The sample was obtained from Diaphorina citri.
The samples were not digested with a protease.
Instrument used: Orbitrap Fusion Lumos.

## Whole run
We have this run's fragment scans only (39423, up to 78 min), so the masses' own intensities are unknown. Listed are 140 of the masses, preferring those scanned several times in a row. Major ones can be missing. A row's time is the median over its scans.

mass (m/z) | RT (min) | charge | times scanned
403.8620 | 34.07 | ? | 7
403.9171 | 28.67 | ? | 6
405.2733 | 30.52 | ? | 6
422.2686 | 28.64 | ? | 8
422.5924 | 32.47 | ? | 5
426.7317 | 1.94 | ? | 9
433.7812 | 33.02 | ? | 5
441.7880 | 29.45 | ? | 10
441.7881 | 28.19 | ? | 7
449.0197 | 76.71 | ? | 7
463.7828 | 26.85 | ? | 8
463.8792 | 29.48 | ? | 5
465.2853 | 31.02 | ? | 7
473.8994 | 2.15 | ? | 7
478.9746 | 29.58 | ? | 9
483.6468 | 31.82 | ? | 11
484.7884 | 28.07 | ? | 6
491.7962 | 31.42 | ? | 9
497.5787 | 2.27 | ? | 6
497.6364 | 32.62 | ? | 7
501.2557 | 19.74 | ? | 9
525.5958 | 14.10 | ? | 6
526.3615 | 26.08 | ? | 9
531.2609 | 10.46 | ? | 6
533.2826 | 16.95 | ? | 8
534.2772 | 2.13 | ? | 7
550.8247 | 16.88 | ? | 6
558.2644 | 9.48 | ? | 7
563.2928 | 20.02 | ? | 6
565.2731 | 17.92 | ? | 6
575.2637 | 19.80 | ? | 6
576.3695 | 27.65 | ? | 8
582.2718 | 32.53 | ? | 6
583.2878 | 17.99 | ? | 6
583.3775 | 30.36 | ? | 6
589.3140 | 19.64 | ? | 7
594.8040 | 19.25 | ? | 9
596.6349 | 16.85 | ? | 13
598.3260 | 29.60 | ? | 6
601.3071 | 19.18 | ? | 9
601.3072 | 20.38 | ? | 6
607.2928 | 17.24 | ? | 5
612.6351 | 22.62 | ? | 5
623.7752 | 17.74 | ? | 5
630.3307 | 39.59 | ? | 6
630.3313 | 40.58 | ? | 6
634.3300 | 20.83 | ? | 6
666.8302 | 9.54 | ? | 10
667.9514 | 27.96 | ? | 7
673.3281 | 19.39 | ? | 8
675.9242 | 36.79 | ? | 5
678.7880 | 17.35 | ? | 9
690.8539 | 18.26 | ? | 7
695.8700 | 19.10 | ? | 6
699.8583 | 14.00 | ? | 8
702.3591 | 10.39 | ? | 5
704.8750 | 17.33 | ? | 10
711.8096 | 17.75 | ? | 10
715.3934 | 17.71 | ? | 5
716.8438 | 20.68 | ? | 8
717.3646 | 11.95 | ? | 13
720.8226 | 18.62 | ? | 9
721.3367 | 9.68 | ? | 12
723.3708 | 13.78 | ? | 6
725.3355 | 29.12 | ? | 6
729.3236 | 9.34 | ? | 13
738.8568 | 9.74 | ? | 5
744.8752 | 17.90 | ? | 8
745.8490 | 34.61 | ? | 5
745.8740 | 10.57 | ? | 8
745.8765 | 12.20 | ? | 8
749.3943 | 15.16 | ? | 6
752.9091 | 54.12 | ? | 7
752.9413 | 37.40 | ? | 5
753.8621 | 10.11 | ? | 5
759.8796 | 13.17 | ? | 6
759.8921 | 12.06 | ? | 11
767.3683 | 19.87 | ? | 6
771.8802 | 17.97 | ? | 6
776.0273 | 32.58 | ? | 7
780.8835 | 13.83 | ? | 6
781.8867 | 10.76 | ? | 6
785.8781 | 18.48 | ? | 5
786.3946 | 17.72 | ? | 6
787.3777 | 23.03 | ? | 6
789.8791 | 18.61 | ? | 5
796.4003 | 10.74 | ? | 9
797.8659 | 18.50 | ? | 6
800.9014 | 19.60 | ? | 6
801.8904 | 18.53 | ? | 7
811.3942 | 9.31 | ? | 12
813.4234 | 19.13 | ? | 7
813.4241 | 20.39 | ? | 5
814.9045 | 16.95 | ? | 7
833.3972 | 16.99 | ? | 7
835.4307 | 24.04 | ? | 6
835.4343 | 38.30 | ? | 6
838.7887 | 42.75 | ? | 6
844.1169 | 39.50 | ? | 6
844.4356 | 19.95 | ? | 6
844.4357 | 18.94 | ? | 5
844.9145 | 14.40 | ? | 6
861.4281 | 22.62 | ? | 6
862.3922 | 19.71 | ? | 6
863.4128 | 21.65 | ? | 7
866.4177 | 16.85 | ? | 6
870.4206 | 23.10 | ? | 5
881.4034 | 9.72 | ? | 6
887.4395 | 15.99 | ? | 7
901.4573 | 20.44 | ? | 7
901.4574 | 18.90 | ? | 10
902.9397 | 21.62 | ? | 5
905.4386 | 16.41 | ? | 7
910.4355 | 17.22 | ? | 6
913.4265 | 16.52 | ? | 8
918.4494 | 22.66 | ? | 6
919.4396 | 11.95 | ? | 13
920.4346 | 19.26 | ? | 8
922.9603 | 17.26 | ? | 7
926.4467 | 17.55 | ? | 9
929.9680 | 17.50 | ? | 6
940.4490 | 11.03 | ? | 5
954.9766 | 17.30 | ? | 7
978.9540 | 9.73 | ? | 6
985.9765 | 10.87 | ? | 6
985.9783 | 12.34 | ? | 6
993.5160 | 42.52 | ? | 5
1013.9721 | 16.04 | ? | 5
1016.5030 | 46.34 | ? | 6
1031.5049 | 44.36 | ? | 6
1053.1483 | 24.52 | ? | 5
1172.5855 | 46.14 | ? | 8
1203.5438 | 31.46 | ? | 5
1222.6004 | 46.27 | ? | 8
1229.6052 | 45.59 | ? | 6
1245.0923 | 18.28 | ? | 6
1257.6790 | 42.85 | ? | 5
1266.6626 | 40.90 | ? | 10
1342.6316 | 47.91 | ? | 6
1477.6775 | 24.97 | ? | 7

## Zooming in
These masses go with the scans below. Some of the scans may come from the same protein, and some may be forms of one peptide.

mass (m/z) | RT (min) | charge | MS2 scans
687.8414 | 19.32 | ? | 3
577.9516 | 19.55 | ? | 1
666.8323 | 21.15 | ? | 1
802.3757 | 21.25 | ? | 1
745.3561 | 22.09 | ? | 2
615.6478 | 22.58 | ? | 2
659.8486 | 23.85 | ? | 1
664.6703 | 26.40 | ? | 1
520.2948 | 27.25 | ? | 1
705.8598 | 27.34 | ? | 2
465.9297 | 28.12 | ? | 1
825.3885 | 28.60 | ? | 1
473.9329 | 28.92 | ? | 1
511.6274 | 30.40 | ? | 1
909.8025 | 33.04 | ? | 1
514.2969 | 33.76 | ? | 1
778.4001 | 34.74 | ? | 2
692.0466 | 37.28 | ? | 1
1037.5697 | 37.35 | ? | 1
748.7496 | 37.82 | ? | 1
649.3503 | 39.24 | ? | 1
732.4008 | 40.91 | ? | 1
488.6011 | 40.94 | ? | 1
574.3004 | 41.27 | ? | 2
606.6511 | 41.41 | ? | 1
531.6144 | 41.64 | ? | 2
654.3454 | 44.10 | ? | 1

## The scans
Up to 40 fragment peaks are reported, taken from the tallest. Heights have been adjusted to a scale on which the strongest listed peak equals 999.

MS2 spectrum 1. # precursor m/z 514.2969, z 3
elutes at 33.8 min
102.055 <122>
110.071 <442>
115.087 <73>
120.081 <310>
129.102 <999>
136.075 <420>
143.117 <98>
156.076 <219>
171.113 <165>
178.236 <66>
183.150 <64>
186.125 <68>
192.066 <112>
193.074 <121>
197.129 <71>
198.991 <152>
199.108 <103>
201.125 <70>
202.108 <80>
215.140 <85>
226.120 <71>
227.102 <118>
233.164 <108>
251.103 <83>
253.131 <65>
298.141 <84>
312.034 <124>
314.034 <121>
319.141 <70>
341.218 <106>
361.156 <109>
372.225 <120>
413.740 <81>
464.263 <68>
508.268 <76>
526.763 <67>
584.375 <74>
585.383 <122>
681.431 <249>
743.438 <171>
Matched peaks:
ion	m/z
E immonium	102.055
Y immonium	136.075
a2	199.108
b2	227.102
b3	298.141
y6²⁺	341.218
y5	584.375
y6	681.431
Proposed peptide: PEALTGKYPPKIQV
ID confidence: 0.80
Protein: Troponin T isoform X4 (LOC103514096, A0A3Q0J8A6), if the peptide is right

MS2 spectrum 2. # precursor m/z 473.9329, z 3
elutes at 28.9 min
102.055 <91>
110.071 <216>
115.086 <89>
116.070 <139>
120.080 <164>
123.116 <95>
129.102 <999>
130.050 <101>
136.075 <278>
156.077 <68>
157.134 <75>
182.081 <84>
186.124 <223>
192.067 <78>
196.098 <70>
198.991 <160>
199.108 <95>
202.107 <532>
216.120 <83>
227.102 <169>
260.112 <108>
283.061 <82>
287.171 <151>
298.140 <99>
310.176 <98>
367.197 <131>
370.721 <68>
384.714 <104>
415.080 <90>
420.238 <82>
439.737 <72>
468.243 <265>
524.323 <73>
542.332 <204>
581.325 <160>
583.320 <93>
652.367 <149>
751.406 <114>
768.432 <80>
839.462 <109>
Matched peaks:
ion	m/z
E immonium	102.055
b2²⁺	129.102
Y immonium	136.075
y1	182.081
internal-KG	186.124
internal-PE-CO	199.108
internal-PE	227.102
internal-TGK	287.171
internal-PEA	298.140
y2	310.176
y3	367.197
b7²⁺	384.714
b8²⁺	420.238
y8²⁺	439.737
y4	468.243
b5-H2O	524.323
b5	542.332
y5	581.325
y6	652.367
b7-NH3	751.406
b7	768.432
b8	839.462
Proposed peptide: KKGLDPEALTGKY
ID confidence: 0.99
Protein: Troponin T isoform X4 (LOC103514096, A0A3Q0J8A6)

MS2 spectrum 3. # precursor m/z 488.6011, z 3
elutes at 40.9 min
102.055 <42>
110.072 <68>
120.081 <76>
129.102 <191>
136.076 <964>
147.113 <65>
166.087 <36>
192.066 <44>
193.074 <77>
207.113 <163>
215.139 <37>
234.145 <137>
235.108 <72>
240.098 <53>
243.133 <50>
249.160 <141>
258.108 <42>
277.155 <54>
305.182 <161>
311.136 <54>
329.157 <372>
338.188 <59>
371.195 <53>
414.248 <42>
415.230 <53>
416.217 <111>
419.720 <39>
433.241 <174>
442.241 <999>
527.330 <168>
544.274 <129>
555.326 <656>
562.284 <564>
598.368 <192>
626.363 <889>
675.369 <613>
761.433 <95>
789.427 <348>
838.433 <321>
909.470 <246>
Matched peaks:
ion	m/z
E immonium	102.055
y1-H2O	129.102
Y immonium	136.076
y1	147.113
internal-AY-CO	207.113
internal-LE-CO	215.139
y2	234.145
internal-AY	235.108
internal-EQ-H2O	240.098
internal-LE	243.133
internal-YL-CO	249.160
internal-EQ	258.108
internal-YL	277.155
y3	305.182
b3	329.157
y6²⁺	338.188
internal-LEQ	371.195
a4	414.248
y4-H2O	415.230
y4-NH3	416.217
y7²⁺	419.720
y4	433.241
b4	442.241
a5	527.330
y5-H2O	544.274
b5	555.326
y5	562.284
a6	598.368
b6	626.363
y6	675.369
a7	761.433
b7	789.427
y7	838.433
y8	909.470
Proposed peptide: RGDLIAYLEQASK
ID confidence: 0.99
Protein: Cytochrome c (LOC103507048, A0A1S3CX88)

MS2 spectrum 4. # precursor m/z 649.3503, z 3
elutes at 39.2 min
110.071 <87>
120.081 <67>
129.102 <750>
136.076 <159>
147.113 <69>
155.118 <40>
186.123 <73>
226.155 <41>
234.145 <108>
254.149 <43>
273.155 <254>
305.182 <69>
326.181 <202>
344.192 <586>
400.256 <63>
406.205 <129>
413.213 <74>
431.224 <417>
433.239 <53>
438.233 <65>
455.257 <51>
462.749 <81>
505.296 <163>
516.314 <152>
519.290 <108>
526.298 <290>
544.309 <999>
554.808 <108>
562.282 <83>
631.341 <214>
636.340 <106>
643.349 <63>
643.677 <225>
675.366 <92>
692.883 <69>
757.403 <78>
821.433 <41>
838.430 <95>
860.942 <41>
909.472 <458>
Relative to scan 3, this peptide measures about 482.25 Da heavier. The peaks in common include scan 3's y1, y2, y3, y4, y5, y6, y7 and y8.
Matched peaks:
ion	m/z
y1-H2O	129.102
Y immonium	136.076
y1	147.113
b2	226.155
y2	234.145
y3	305.182
b7²⁺	406.205
y4	433.239
b8²⁺	462.749
b9²⁺	519.290
b10²⁺	554.808
y5	562.282
b11²⁺	636.340
p-H2O³⁺	643.349
p-NH3³⁺	643.677
y6	675.366
b12²⁺	692.883
b13²⁺	757.403
b14²⁺	821.433
y7	838.430
y15²⁺	860.942
y8	909.472
Proposed peptide: KPQERGDLIAYLEQASK
ID confidence: 0.99
Protein: Cytochrome c (LOC103507048, A0A1S3CX88)

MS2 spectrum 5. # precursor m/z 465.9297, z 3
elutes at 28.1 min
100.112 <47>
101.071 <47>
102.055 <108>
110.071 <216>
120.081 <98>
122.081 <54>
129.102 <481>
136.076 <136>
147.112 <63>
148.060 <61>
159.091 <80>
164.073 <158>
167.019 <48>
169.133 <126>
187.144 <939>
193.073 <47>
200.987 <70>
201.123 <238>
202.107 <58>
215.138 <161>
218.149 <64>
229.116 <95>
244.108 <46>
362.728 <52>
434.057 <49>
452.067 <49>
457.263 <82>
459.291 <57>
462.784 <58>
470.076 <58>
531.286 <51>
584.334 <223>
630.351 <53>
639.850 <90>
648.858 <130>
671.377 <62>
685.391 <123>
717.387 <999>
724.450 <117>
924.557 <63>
Matched peaks:
ion	m/z
Q immonium	101.071
E immonium	102.055
H immonium	110.071
y1-H2O	129.102
y1	147.112
W immonium	159.091
a2	201.123
y2	218.149
b2	229.116
y6²⁺	362.728
y4	459.291
y8²⁺	462.784
y10²⁺	584.334
y11-H2O²⁺	639.850
y11²⁺	648.858
y6	724.450
y8	924.557
Proposed peptide: VEGWSIHKLQAK
ID confidence: 0.99
Protein: Troponin T isoform X4 (LOC103514096, A0A3Q0J8A6)

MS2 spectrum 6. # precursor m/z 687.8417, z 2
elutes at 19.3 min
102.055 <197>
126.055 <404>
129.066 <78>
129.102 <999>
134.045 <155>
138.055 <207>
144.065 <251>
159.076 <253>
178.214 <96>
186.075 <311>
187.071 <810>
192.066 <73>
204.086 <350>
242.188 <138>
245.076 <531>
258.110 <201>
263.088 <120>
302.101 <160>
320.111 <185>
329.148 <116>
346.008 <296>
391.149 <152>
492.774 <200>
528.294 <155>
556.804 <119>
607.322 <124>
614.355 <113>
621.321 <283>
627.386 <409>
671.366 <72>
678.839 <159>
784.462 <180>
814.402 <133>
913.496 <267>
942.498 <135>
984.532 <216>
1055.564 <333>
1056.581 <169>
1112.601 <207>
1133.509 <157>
Matched peaks:
ion	m/z
E immonium	102.055
internal-AG	129.066
y1	134.045
internal-GE-CO	159.076
internal-GE	187.071
b2	242.188
y2-H2O	245.076
internal-AGE	258.110
y2	263.088
y3-H2O	302.101
y3	320.111
internal-EAAG	329.148
y4	391.149
b9²⁺	492.774
b10²⁺	528.294
b11²⁺	556.804
b5	614.355
b12²⁺	621.321
p-H2O²⁺	678.839
b7	784.462
b8	913.496
b9	984.532
b11	1112.601
y11	1133.509
Proposed peptide: IKKEDGLEAAGED
ID confidence: 0.99
Protein: Nucleolin-like (LOC108252678, A0A3Q0J2D4)

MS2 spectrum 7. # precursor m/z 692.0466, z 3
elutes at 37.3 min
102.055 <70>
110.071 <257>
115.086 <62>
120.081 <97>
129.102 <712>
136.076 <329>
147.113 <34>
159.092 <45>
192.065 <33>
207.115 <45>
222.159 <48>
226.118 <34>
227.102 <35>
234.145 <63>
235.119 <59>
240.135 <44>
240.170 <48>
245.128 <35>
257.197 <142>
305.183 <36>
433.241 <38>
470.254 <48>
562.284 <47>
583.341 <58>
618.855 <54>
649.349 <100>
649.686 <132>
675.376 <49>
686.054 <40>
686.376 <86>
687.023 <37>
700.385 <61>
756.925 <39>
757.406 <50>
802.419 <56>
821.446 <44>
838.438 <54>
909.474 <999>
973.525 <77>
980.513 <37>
Compared with scan 4, this peptide measures about 128.09 Da heavier. Shared peaks include that scan's y1, y2, y3, y4, y5, y6, y7 and y8. Moved by the same mass, divided by the ion's charge: scan 4's b7²⁺ to 470.254 (b8²⁺ here), b9²⁺ to 583.341 (b10²⁺ here), b10²⁺ to 618.855 (b11²⁺ here), b11²⁺ to 700.385 (b12²⁺ here), b12²⁺ to 756.925 (b13²⁺ here).
Matched peaks:
ion	m/z
E immonium	102.055
b2²⁺	129.102
Y immonium	136.076
y1	147.113
internal-PQ	226.118
y2	234.145
b2-NH3	240.170
b2	257.197
y3	305.183
y4	433.241
b8²⁺	470.254
y5	562.284
b10²⁺	583.341
b11²⁺	618.855
y17³⁺	649.349
y17³⁺+i	649.686
y6	675.376
p-H2O³⁺	686.054
p-NH3³⁺	686.376
b12²⁺	700.385
b13²⁺	756.925
b14²⁺	821.446
y7	838.438
y8	909.474
y17²⁺	973.525
Proposed peptide: KKPQERGDLIAYLEQASK
ID confidence: 0.99
Protein: Cytochrome c (LOC103507048, A0A1S3CX88)

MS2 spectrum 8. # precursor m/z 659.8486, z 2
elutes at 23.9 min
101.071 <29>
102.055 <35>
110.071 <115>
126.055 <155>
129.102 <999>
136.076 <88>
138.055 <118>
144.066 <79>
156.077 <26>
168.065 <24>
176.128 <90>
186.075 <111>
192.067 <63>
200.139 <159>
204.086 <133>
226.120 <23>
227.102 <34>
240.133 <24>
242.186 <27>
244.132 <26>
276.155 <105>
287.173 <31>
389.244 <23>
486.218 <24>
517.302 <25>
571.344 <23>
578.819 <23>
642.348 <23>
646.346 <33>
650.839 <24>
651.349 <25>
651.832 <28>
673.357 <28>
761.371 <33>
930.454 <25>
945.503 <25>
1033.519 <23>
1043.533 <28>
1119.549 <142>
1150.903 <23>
Matched peaks:
ion	m/z
Q immonium	101.071
E immonium	102.055
b2	200.139
y2	276.155
b3	287.173
y3	389.244
internal-LDEQ	486.218
y4	517.302
y5	646.346
p-H2O²⁺	650.839
b7	673.357
y6	761.371
b9	930.454
y8	945.503
b10	1043.533
y10	1119.549
Proposed peptide: AKSSALDEQLKE
ID confidence: 0.99
Protein: Troponin T isoform X4 (LOC103514096, A0A3Q0J8A6)

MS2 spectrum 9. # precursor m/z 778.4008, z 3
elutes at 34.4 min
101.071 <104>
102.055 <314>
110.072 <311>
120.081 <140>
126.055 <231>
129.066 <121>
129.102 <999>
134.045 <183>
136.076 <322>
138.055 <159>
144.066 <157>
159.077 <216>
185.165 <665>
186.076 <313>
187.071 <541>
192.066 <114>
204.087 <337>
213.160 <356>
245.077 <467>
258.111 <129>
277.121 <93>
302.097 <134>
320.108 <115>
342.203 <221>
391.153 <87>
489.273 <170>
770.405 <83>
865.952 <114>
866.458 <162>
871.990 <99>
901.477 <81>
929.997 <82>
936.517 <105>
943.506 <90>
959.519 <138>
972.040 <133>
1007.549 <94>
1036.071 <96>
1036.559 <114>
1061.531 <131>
Against scan 6, the neutral mass is about 958.51 Da heavier. The peaks in common include scan 6's y1, y3 and y4. Shifted by that mass, divided by the ion's charge: scan 6's b9²⁺ to 972.040 (b17²⁺ here), b10²⁺ to 1007.549 (b18²⁺ here), b11²⁺ to 1036.071 (b19²⁺ here).
Matched peaks:
ion	m/z
E immonium	102.055
F immonium	120.081
y1	134.045
a2	185.165
b2	213.160
y2-H2O	245.077
internal-AGE	258.111
y3-H2O	302.097
y3	320.108
b3	342.203
y4	391.153
b4	489.273
b15²⁺	871.990
b16²⁺	936.517
b8	959.519
b17²⁺	972.040
b18²⁺	1007.549
b19²⁺	1036.071
Proposed peptide: IVEFLKNDIKKEDGLEAAGED
ID confidence: 0.99
Protein: Nucleolin-like (LOC108252678, A0A3Q0J2D4)

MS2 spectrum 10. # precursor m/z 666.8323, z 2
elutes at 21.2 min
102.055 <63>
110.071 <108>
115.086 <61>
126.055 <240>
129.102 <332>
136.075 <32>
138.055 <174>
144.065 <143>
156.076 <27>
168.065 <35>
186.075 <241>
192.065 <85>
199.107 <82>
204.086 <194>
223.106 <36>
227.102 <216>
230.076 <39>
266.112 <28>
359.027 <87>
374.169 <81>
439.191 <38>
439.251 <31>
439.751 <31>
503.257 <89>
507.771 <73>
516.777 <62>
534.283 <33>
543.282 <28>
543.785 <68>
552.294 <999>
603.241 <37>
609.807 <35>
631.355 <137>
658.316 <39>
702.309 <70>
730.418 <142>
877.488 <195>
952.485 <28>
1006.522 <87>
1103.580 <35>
Matched peaks:
ion	m/z
E immonium	102.055
internal-PE-CO	199.107
internal-PE	227.102
b3	230.076
internal-PEF	374.169
y7²⁺	439.251
y7²⁺+i	439.751
y4	503.257
y9-NH3²⁺	543.785
y9²⁺	552.294
b6	603.241
y10²⁺	609.807
y5	631.355
p-NH3²⁺	658.316
b7	702.309
y6	730.418
y7	877.488
y8	1006.522
y9	1103.580
Proposed peptide: GGDPEFVKRQEA
ID confidence: 0.99
Protein: Troponin T isoform X4 (LOC103514096, A0A3Q0J8A6)

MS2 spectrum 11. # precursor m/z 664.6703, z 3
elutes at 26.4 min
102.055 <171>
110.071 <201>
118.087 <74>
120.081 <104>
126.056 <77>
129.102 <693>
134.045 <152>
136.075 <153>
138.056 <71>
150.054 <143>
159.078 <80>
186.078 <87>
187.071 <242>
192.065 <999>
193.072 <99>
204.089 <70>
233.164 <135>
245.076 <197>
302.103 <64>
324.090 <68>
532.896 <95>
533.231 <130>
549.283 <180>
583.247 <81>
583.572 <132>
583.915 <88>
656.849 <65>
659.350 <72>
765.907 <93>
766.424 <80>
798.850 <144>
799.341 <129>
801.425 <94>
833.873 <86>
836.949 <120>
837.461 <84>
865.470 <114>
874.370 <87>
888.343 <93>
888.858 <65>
Against scan 9, this peptide measures about 341.19 Da lighter. The peaks in common include scan 9's y1. Moved by the same mass, divided by the ion's charge: that scan's b16²⁺ to 765.907 (b13²⁺ here), b17²⁺ to 801.425 (b14²⁺ here), b18²⁺ to 836.949 (b15²⁺ here), b19²⁺ to 865.470 (b16²⁺ here).
Matched peaks:
ion	m/z
E immonium	102.055
F immonium	120.081
y1	134.045
a2	233.164
y2-H2O	245.076
y3-H2O	302.103
b13²⁺	765.907
b14²⁺	801.425
b15²⁺	836.949
b16²⁺	865.470
Proposed peptide: FLKNDIKKEDGLEAAGED
ID confidence: 0.90
Protein: Nucleolin-like (LOC108252678, A0A3Q0J2D4)

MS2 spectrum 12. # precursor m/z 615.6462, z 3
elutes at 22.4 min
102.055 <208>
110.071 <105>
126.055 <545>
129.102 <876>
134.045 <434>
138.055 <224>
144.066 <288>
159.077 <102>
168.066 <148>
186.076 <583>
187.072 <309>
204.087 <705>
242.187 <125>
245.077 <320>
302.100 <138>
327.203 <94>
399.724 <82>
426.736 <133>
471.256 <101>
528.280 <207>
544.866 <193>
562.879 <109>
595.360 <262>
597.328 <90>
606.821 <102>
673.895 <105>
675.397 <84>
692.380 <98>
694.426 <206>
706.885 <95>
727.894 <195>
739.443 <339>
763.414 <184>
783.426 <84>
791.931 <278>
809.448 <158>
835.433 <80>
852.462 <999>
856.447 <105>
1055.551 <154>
Against scan 11, the neutral mass is about 147.07 Da lighter. The peaks in common include scan 11's y1. Shifted by that mass, divided by the ion's charge: that scan's b13²⁺ to 692.380 (b12²⁺ here), b14²⁺ to 727.894 (b13²⁺ here), b15²⁺ to 763.414 (b14²⁺ here), b16²⁺ to 791.931 (b15²⁺ here).
Matched peaks:
ion	m/z
E immonium	102.055
y1	134.045
b2	242.187
y2-H2O	245.077
y3-H2O	302.100
b4	471.256
b12²⁺	692.380
b6-H2O	694.426
b13²⁺	727.894
b14²⁺	763.414
b15-NH3²⁺	783.426
b15²⁺	791.931
b16²⁺	856.447
Proposed peptide: LKNDIKKEDGLEAAGED
ID confidence: 0.90
Protein: Nucleolin-like (LOC108252678, A0A3Q0J2D4)

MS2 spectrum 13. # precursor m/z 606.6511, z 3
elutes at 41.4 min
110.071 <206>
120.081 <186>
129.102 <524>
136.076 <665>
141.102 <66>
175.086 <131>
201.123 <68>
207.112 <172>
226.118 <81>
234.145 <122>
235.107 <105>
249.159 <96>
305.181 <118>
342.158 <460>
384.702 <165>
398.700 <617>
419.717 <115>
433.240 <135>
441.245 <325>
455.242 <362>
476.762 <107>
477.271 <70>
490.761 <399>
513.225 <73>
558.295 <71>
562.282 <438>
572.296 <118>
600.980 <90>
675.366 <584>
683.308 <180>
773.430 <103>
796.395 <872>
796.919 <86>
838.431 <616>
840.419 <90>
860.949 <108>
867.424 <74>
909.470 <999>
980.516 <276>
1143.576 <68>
Compared with scan 4, the neutral mass is about 128.10 Da lighter. The peaks in common include scan 4's y2, y3, y4, y5, y6, y7 and y15²⁺. Moved by the same mass, divided by the ion's charge: scan 4's b7²⁺ to 342.158 (b6²⁺ here), b8²⁺ to 398.700 (b7²⁺ here), b9²⁺ to 455.242 (b8²⁺ here), b10²⁺ to 490.761 (b9²⁺ here), b11²⁺ to 572.296 (b10²⁺ here).
Matched peaks:
ion	m/z
y1-H2O	129.102
Y immonium	136.076
internal-AY-CO	207.112
b2	226.118
y2	234.145
internal-AY	235.107
y3	305.181
b6²⁺	342.158
b7²⁺	398.700
y7²⁺	419.717
y4	433.240
b8²⁺	455.242
b9²⁺	490.761
y5	562.282
b10²⁺	572.296
p-NH3³⁺	600.980
y6	675.366
b6	683.308
b7	796.395
y14²⁺	796.919
y7	838.431
y15²⁺	860.949
b8	909.470
b9	980.516
b10	1143.576
Proposed peptide: PQERGDLIAYLEQASK
ID confidence: 0.99
Protein: Cytochrome c (LOC103507048, A0A1S3CX88)

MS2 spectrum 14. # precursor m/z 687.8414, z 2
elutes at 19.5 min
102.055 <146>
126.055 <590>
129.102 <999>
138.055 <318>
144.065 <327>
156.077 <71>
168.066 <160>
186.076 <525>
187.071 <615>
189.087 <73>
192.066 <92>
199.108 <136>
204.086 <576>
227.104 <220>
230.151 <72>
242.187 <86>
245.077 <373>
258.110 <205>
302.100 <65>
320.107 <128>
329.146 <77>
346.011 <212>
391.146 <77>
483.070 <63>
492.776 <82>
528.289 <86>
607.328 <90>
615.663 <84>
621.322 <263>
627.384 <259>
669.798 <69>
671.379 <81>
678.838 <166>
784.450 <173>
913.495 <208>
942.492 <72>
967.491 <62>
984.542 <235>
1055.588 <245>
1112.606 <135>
Same precursor as scan 6 and at about the same time. Recurring here: that scan's b8, b9, b9²⁺, b10²⁺, b11, b12²⁺, y3 and y4.
Matched peaks:
ion	m/z
E immonium	102.055
b2	242.187
y2-H2O	245.077
internal-AGE	258.110
y3-H2O	302.100
y3	320.107
internal-EAAG	329.146
y4	391.146
b9²⁺	492.776
b10²⁺	528.289
b12²⁺	621.322
b6	671.379
p-H2O²⁺	678.838
b7	784.450
b8	913.495
b9-NH3	967.491
b9	984.542
b10	1055.588
b11	1112.606
Proposed peptide: IKKEDGLEAAGED
ID confidence: 0.99
Protein: Nucleolin-like (LOC108252678, A0A3Q0J2D4)

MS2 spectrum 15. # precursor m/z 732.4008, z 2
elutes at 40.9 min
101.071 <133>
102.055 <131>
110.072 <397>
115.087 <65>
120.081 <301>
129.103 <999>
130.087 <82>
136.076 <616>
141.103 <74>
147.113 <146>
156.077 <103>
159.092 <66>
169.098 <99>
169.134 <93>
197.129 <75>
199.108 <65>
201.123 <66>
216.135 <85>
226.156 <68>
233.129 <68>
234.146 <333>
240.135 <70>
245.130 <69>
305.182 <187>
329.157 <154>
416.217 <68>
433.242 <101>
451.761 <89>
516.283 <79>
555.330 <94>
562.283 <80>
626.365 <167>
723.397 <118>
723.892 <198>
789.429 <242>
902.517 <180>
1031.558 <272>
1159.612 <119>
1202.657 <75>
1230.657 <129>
The same neutral mass as scan 3, at another charge and at about the same time. The peaks in common include that scan's b5, b6, b7, y1, y2, y3, y4 and y5.
Matched peaks:
ion	m/z
Q immonium	101.071
E immonium	102.055
y1-H2O	129.103
y1-NH3	130.087
Y immonium	136.076
y1	147.113
y2-H2O	216.135
y2	234.146
y3	305.182
b3	329.157
y4-NH3	416.217
y4	433.242
b8²⁺	451.761
b9²⁺	516.283
b5	555.330
y5	562.283
b6	626.365
p-H2O²⁺	723.397
p-NH3²⁺	723.892
b7	789.429
b8	902.517
b9	1031.558
b10	1159.612
a11	1202.657
b11	1230.657
Proposed peptide: RGDLIAYLEQASK
ID confidence: 0.90
Protein: Cytochrome c (LOC103507048, A0A1S3CX88)

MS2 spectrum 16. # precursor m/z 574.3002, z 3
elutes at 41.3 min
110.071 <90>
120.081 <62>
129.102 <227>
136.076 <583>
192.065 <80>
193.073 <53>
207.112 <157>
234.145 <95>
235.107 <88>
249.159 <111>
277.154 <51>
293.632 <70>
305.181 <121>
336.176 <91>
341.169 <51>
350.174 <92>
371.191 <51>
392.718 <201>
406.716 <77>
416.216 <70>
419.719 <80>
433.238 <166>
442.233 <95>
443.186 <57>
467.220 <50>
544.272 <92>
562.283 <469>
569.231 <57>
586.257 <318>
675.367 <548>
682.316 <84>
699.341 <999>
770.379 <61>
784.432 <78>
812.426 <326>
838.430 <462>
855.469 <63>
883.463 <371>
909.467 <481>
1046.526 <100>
Relative to scan 13, the neutral mass is about 97.05 Da lighter. The peaks in common include that scan's y2, y3, y4, y5, y6, y7 and y7²⁺. Shifted by that mass, divided by the ion's charge: scan 13's b6 to 586.257 (b5 here), b6²⁺ to 293.632 (b5²⁺ here), b7 to 699.341 (b6 here), b7²⁺ to 350.174 (b6²⁺ here), b8 to 812.426 (b7 here).
Matched peaks:
ion	m/z
y1-H2O	129.102
Y immonium	136.076
internal-AY-CO	207.112
y2	234.145
internal-AY	235.107
internal-YL-CO	249.159
internal-YL	277.154
b5²⁺	293.632
y3	305.181
b6-H2O²⁺	341.169
b6²⁺	350.174
internal-LEQ	371.191
b7²⁺	406.716
y4-NH3	416.216
y7²⁺	419.719
y4	433.238
b8²⁺	442.233
y5-H2O	544.272
y5	562.283
b5-NH3	569.231
b5	586.257
y6	675.367
b6-NH3	682.316
b6	699.341
a7	784.432
b7	812.426
y7	838.430
a8	855.469
b8	883.463
y8	909.467
b9	1046.526
Proposed peptide: QERGDLIAYLEQASK
ID confidence: 0.99
Protein: Cytochrome c (LOC103507048, A0A1S3CX88)

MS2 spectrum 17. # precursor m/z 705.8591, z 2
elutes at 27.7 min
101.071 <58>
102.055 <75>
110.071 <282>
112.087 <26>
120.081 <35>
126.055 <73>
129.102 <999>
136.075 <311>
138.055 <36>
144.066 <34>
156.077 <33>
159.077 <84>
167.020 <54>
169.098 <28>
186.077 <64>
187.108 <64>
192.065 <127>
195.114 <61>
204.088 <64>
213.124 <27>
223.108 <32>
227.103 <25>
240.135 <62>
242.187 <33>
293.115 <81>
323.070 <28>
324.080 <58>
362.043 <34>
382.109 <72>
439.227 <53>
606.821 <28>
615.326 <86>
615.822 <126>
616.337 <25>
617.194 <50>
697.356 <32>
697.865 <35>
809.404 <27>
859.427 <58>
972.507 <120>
Matched peaks:
ion	m/z
Q immonium	101.071
E immonium	102.055
Y immonium	136.075
y2-H2O	293.115
y3	439.227
b11-NH3²⁺	606.821
b11²⁺	615.326
b11²⁺+i	615.822
p-NH3²⁺	697.356
y6	809.404
b8	859.427
b9	972.507
Proposed peptide: KSSALDEQLKEY
ID confidence: 0.90
Protein: Troponin T isoform X4 (LOC103514096, A0A3Q0J8A6)

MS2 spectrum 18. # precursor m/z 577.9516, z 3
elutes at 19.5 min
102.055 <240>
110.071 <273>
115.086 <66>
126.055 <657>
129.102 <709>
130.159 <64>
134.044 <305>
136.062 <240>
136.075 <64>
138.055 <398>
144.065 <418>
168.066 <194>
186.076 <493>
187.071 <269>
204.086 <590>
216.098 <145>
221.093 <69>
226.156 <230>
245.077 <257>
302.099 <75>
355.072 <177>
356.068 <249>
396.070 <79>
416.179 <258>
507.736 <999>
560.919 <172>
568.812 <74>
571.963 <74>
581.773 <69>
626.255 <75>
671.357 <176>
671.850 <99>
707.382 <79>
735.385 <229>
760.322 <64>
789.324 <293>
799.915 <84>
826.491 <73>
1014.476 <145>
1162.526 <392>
Relative to scan 12, the neutral mass is about 113.08 Da lighter. Shared peaks include that scan's y1. Moved by the same mass, divided by the ion's charge: scan 12's b13²⁺ to 671.357 (b12²⁺ here), b15²⁺ to 735.385 (b14²⁺ here), b16²⁺ to 799.915 (b15²⁺ here).
Matched peaks:
ion	m/z
E immonium	102.055
y1	134.044
y2-H2O	245.077
y3-H2O	302.099
b12²⁺	671.357
b14²⁺	735.385
b15²⁺	799.915
Proposed peptide: KNDIKKEDGLEAAGED
ID confidence: 0.60
Protein: Nucleolin-like (LOC108252678, A0A3Q0J2D4), if the peptide is right

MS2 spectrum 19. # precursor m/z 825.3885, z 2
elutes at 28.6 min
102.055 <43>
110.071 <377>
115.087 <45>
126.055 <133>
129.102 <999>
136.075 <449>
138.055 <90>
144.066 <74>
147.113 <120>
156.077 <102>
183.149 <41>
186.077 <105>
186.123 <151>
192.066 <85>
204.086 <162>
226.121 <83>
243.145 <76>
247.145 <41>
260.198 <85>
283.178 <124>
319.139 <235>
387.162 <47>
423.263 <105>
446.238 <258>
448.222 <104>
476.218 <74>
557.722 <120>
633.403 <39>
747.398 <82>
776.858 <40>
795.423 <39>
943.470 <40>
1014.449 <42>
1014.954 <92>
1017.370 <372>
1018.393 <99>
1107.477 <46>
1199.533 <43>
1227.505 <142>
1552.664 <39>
Matched peaks:
ion	m/z
E immonium	102.055
y1-H2O	129.102
Y immonium	136.075
y1	147.113
y2	260.198
b3	387.162
y3	423.263
b9²⁺	557.722
y5	633.403
b8	1017.370
b10	1227.505
Proposed peptide: RDDEEEENPIYLK
ID confidence: 0.99
Protein: Troponin T isoform X4 (LOC103514096, A0A3Q0J8A6)

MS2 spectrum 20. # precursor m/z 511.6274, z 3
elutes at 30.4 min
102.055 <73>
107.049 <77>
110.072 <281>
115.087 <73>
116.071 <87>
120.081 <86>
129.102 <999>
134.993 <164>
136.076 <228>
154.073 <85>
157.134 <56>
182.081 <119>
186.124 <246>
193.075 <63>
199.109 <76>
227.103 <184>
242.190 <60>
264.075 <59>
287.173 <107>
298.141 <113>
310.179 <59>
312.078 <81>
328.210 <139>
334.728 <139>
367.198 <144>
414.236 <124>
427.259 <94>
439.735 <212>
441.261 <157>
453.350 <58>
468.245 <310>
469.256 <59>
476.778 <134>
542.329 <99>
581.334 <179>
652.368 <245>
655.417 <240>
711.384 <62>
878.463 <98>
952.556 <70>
Relative to scan 2, the neutral mass is about 113.08 Da heavier. The peaks in common include that scan's y1, y2, y3, y4, y5, y6 and y8²⁺. Moved by the same mass, divided by the ion's charge: scan 2's b5 to 655.417 (b6 here), b7²⁺ to 441.261 (b8²⁺ here), b8 to 952.556 (b9 here), b8²⁺ to 476.778 (b9²⁺ here).
Matched peaks:
ion	m/z
E immonium	102.055
Y immonium	136.076
y1	182.081
internal-KG	186.124
internal-PE-CO	199.109
internal-PE	227.103
b2	242.190
internal-TGK	287.173
internal-PEA	298.141
y2	310.179
b6²⁺	328.210
y3	367.198
internal-KGLD	414.236
y8²⁺	439.735
b8²⁺	441.261
y4	468.245
b9²⁺	476.778
y5	581.334
y6	652.368
b6	655.417
y8	878.463
b9	952.556
Proposed peptide: LKKGLDPEALTGKY
ID confidence: 0.99
Protein: Troponin T isoform X4 (LOC103514096, A0A3Q0J8A6)

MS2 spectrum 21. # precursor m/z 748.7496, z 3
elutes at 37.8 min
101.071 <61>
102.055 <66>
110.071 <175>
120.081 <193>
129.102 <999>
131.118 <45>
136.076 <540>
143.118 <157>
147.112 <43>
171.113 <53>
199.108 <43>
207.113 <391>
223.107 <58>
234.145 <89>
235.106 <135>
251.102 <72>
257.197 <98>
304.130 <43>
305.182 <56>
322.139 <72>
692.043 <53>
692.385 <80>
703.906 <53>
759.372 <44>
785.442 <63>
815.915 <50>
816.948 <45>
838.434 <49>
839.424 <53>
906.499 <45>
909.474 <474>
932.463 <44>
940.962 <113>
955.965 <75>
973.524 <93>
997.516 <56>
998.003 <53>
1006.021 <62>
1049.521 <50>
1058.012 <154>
Against scan 7, the neutral mass is about 170.11 Da heavier. The peaks in common include scan 7's y1, y2, y3, y7, y8 and y17²⁺. Shifted by that mass, divided by the ion's charge: that scan's b11²⁺ to 703.906 (b13²⁺ here), b12²⁺ to 785.442 (b14²⁺ here), b14²⁺ to 906.499 (b16²⁺ here).
Matched peaks:
ion	m/z
Q immonium	101.071
E immonium	102.055
y1-H2O	129.102
Y immonium	136.076
a2	143.118
y1	147.112
b2	171.113
y2	234.145
y3	305.182
b13²⁺	703.906
b14²⁺	785.442
y7	838.434
b16²⁺	906.499
y8	909.474
y17²⁺	973.524
Proposed peptide: GIKKPQERGDLIAYLEQASK
ID confidence: 0.90
Protein: Cytochrome c (LOC103507048, A0A1S3CX88)

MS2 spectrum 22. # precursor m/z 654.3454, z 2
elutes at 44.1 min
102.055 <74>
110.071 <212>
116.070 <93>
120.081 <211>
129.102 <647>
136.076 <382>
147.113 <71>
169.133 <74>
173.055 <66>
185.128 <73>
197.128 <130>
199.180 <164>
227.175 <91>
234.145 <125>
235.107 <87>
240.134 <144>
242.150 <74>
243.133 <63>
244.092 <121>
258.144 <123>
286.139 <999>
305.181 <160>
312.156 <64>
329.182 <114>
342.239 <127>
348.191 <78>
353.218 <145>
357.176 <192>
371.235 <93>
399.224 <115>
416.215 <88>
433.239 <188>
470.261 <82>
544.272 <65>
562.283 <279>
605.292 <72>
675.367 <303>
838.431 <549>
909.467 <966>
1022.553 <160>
Compared with scan 3, this peptide measures about 156.11 Da lighter. Recurring here: that scan's y1, y2, y3, y4, y5, y6, y7 and y8. Moved by the same mass: that scan's b3 to 173.055 (b2 here), b4 to 286.139 (b3 here), b5 to 399.224 (b4 here), b6 to 470.261 (b5 here).
Matched peaks:
ion	m/z
E immonium	102.055
y1-H2O	129.102
Y immonium	136.076
y1	147.113
b2	173.055
internal-IA	185.128
internal-LI-CO	199.180
internal-LI	227.175
y2	234.145
internal-AY	235.107
internal-LE	243.133
a3	258.144
b3	286.139
y3	305.181
y6-H2O²⁺	329.182
internal-IAY	348.191
b4	399.224
y4-NH3	416.215
y4	433.239
b5	470.261
y5-H2O	544.272
y5	562.283
y6	675.367
y7	838.431
y8	909.467
y9	1022.553
Proposed peptide: GDLIAYLEQASK
ID confidence: 0.99
Protein: Cytochrome c (LOC103507048, A0A1S3CX88)

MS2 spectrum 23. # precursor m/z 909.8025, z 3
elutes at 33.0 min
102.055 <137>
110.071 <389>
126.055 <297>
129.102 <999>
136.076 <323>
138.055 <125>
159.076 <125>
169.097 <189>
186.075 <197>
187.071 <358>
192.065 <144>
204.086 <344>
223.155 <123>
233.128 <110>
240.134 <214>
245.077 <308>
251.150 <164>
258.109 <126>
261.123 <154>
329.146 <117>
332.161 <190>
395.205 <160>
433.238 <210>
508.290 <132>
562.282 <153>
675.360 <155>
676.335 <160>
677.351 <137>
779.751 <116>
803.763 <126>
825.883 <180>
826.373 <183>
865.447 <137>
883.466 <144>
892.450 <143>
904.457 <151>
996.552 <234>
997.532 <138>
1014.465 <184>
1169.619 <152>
Matched peaks:
ion	m/z
E immonium	102.055
H immonium	110.071
b2-H2O	240.134
y2-H2O	245.077
internal-AGE	258.109
internal-EAAG	329.146
b3	395.205
b7-H2O²⁺	433.238
b4	508.290
b7-H2O	865.447
b7	883.466
b8	996.552
Proposed peptide: KEHIVEFLKNDIKKEDGLEAAGED
ID confidence: 0.60
Protein: Nucleolin-like (LOC108252678, A0A3Q0J2D4), if the peptide is right

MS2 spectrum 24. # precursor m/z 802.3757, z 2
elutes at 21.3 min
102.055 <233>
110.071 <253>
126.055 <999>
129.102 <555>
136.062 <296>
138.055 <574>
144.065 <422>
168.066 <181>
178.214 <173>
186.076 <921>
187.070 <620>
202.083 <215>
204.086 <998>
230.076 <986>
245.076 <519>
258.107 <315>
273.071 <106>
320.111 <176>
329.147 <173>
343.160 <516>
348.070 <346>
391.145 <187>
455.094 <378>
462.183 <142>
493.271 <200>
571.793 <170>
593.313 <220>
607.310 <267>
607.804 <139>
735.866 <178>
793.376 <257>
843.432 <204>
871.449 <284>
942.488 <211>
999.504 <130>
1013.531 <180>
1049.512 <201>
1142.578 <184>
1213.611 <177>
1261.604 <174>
Relative to scan 6, this peptide measures about 229.07 Da heavier. The peaks in common include that scan's y3 and y4. Shifted by that mass, divided by the ion's charge: that scan's b5 to 843.432 (b7 here), b7 to 1013.531 (b9 here), b8 to 1142.578 (b10 here), b9 to 1213.611 (b11 here), b9²⁺ to 607.310 (b11²⁺ here).
Matched peaks:
ion	m/z
E immonium	102.055
a2	202.083
b2	230.076
y2-H2O	245.076
internal-AGE	258.107
y3	320.111
internal-EAAG	329.147
b3	343.160
y4	391.145
y5	462.183
b10²⁺	571.793
b11²⁺	607.310
b14²⁺	735.866
p-H2O²⁺	793.376
b7	843.432
b9	1013.531
b10	1142.578
b11	1213.611
y12	1261.604
Proposed peptide: NDIKKEDGLEAAGED
ID confidence: 0.99
Protein: Nucleolin-like (LOC108252678, A0A3Q0J2D4)

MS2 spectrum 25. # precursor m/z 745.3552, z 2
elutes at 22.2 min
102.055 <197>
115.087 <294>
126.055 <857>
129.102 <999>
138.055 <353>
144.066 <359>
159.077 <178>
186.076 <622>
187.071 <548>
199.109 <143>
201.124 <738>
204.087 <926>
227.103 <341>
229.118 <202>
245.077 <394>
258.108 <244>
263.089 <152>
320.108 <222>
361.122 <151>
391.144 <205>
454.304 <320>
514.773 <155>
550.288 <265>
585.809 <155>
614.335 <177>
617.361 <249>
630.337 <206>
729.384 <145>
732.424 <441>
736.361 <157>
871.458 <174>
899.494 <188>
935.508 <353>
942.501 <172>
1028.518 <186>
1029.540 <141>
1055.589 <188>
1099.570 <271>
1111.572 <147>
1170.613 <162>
Against scan 24, the neutral mass is about 114.04 Da lighter. Shared peaks include that scan's y3 and y4. Shifted by that mass, divided by the ion's charge: scan 24's b3 to 229.118 (b2 here), b7 to 729.384 (b6 here), b9 to 899.494 (b8 here), b10 to 1028.518 (b9 here), b10²⁺ to 514.773 (b9²⁺ here).
Matched peaks:
ion	m/z
E immonium	102.055
a2	201.124
b2	229.118
y2-H2O	245.077
internal-AGE	258.108
y2	263.089
y3	320.108
y4	391.144
b9²⁺	514.773
b10²⁺	550.288
b11²⁺	585.809
b6	729.384
p-H2O²⁺	736.361
b8	899.494
b9	1028.518
b10	1099.570
b11	1170.613
Proposed peptide: DIKKEDGLEAAGED
ID confidence: 0.99
Protein: Nucleolin-like (LOC108252678, A0A3Q0J2D4)

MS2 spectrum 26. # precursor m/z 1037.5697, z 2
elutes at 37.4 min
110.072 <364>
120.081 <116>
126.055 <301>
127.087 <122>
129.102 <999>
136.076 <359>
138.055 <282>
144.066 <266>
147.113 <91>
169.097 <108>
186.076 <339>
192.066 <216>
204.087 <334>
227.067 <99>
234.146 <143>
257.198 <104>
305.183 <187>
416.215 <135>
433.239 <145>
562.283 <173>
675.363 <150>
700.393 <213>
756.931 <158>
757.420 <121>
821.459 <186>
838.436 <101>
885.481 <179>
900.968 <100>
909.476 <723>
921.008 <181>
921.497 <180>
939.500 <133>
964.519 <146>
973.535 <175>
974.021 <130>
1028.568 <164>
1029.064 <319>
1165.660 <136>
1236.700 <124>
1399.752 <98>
The same neutral mass as scan 7, in a different charge state and at about the same time. Recurring here: that scan's y2, y3, y4, y5, y6, y7, y8 and y17²⁺.
Matched peaks:
ion	m/z
y1-H2O	129.102
Y immonium	136.076
y1	147.113
y2	234.146
b2	257.198
y3	305.183
y4-NH3	416.215
y4	433.239
y5	562.283
y6	675.363
b12²⁺	700.393
b13²⁺	756.931
b14²⁺	821.459
y7	838.436
b15²⁺	885.481
y16-NH3²⁺	900.968
y8	909.476
b16²⁺	921.008
b8-H2O	921.497
b8	939.500
b17²⁺	964.519
y17²⁺	973.535
p-H2O²⁺	1028.568
p-NH3²⁺	1029.064
b10	1165.660
b11	1236.700
b12	1399.752
Proposed peptide: KKPQERGDLIAYLEQASK
ID confidence: 0.99
Protein: Cytochrome c (LOC103507048, A0A1S3CX88)

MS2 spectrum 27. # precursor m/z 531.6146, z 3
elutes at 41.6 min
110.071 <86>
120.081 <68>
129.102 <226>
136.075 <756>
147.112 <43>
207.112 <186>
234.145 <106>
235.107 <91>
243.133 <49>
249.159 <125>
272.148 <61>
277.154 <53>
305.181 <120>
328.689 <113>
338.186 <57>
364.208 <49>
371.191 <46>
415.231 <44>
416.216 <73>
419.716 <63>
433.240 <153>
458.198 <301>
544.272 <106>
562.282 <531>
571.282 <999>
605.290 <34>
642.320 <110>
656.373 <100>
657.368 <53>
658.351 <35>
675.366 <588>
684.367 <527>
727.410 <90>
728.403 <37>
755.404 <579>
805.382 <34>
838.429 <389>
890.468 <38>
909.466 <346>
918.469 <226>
Against scan 16, this peptide measures about 128.06 Da lighter. The peaks in common include that scan's y2, y3, y4, y5, y6, y7, y7²⁺ and y8. Moved by the same mass: that scan's b5 to 458.198 (b4 here), b6 to 571.282 (b5 here), b7 to 684.367 (b6 here), b8 to 755.404 (b7 here), b9 to 918.469 (b8 here).
Matched peaks:
ion	m/z
y1-H2O	129.102
Y immonium	136.075
y1	147.112
internal-AY-CO	207.112
y2	234.145
internal-AY	235.107
internal-LE	243.133
internal-YL-CO	249.159
internal-YL	277.154
y3	305.181
y6²⁺	338.186
internal-LEQ	371.191
y4-H2O	415.231
y4-NH3	416.216
y7²⁺	419.716
y4	433.240
b4	458.198
y5-H2O	544.272
y5	562.282
b5	571.282
a6	656.373
y6	675.366
b6	684.367
a7	727.410
b7	755.404
y7	838.429
a8	890.468
y8	909.466
b8	918.469
Proposed peptide: ERGDLIAYLEQASK
ID confidence: 0.99
Protein: Cytochrome c (LOC103507048, A0A1S3CX88)

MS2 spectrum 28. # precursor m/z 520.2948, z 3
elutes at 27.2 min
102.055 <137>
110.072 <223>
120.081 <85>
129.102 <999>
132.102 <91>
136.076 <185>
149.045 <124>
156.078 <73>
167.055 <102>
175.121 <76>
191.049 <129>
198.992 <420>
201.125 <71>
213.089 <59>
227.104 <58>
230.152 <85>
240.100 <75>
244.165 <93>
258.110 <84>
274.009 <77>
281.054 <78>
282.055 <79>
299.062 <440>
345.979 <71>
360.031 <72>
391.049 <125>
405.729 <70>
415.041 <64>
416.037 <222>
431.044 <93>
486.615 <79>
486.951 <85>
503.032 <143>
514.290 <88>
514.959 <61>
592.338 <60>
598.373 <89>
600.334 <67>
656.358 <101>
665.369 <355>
Matched peaks:
ion	m/z
E immonium	102.055
y1	132.102
b2	230.152
y12³⁺	486.615
y12³⁺+i	486.951
p-H2O³⁺	514.290
y10-NH3²⁺	592.338
b5	600.334
y11-H2O²⁺	656.358
y11²⁺	665.369
Proposed peptide: TKEQIEEEKKIAL
ID confidence: 0.90
Protein: Troponin T isoform X4 (LOC103514096, A0A3Q0J8A6)

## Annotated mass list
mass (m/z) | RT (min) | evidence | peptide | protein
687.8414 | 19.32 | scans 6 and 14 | IKKEDGLEAAGED | Nucleolin-like (A0A3Q0J2D4)
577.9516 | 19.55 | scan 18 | KNDIKKEDGLEAAGED (uncertain) | Nucleolin-like (A0A3Q0J2D4), if the peptide is right
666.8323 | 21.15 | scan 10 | GGDPEFVKRQEA | Troponin T isoform X4 (A0A3Q0J8A6)
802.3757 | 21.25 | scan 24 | NDIKKEDGLEAAGED | Nucleolin-like (A0A3Q0J2D4)
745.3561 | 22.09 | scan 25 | DIKKEDGLEAAGED | Nucleolin-like (A0A3Q0J2D4)
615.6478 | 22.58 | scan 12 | LKNDIKKEDGLEAAGED | Nucleolin-like (A0A3Q0J2D4)
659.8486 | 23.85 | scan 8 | AKSSALDEQLKE | Troponin T isoform X4 (A0A3Q0J8A6)
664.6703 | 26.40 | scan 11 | FLKNDIKKEDGLEAAGED | Nucleolin-like (A0A3Q0J2D4)
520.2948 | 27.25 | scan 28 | TKEQIEEEKKIAL | Troponin T isoform X4 (A0A3Q0J8A6)
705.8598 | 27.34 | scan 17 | KSSALDEQLKEY | Troponin T isoform X4 (A0A3Q0J8A6)
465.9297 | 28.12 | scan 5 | VEGWSIHKLQAK | Troponin T isoform X4 (A0A3Q0J8A6)
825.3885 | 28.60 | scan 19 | RDDEEEENPIYLK | Troponin T isoform X4 (A0A3Q0J8A6)
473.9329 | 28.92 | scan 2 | KKGLDPEALTGKY | Troponin T isoform X4 (A0A3Q0J8A6)
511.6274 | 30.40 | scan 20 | LKKGLDPEALTGKY | Troponin T isoform X4 (A0A3Q0J8A6)
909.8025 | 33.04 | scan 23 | KEHIVEFLKNDIKKEDGLEAAGED (uncertain) | Nucleolin-like (A0A3Q0J2D4), if the peptide is right
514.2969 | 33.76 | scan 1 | PEALTGKYPPKIQV (uncertain) | Troponin T isoform X4 (A0A3Q0J8A6), if the peptide is right
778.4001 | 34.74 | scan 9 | IVEFLKNDIKKEDGLEAAGED | Nucleolin-like (A0A3Q0J2D4)
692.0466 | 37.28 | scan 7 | KKPQERGDLIAYLEQASK | Cytochrome c (A0A1S3CX88)
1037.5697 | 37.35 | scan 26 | KKPQERGDLIAYLEQASK | Cytochrome c (A0A1S3CX88)
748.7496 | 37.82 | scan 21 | GIKKPQERGDLIAYLEQASK | Cytochrome c (A0A1S3CX88)
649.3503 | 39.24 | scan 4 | KPQERGDLIAYLEQASK | Cytochrome c (A0A1S3CX88)
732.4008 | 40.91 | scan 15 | RGDLIAYLEQASK | Cytochrome c (A0A1S3CX88)
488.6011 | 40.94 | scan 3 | RGDLIAYLEQASK | Cytochrome c (A0A1S3CX88)
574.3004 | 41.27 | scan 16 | QERGDLIAYLEQASK | Cytochrome c (A0A1S3CX88)
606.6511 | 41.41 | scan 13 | PQERGDLIAYLEQASK | Cytochrome c (A0A1S3CX88)
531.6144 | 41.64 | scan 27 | ERGDLIAYLEQASK | Cytochrome c (A0A1S3CX88)
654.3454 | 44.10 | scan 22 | GDLIAYLEQASK | Cytochrome c (A0A1S3CX88)

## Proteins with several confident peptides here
- Scans 2, 5, 8, 10, 17, 19, 20 and 28: 8 peptides of Troponin T isoform X4 (LOC103514096, A0A3Q0J8A6). These scans cover residues 29-52, 165-177, 186-197, 242-255 and 337-349 of its 379 residues. Scan 1 may belong here too.
- Scans 3, 4, 7, 13, 15, 16, 21, 22, 26 and 27: 8 peptides of Cytochrome c (LOC103507048, A0A1S3CX88). These scans cover residues 89-108 of its 108 residues.
- Scans 6, 9, 11, 12, 14, 24 and 25: 6 peptides of Nucleolin-like (LOC108252678, A0A3Q0J2D4). These scans cover residues 192-212 of its 212 residues. Scans 18 and 23 may belong here too.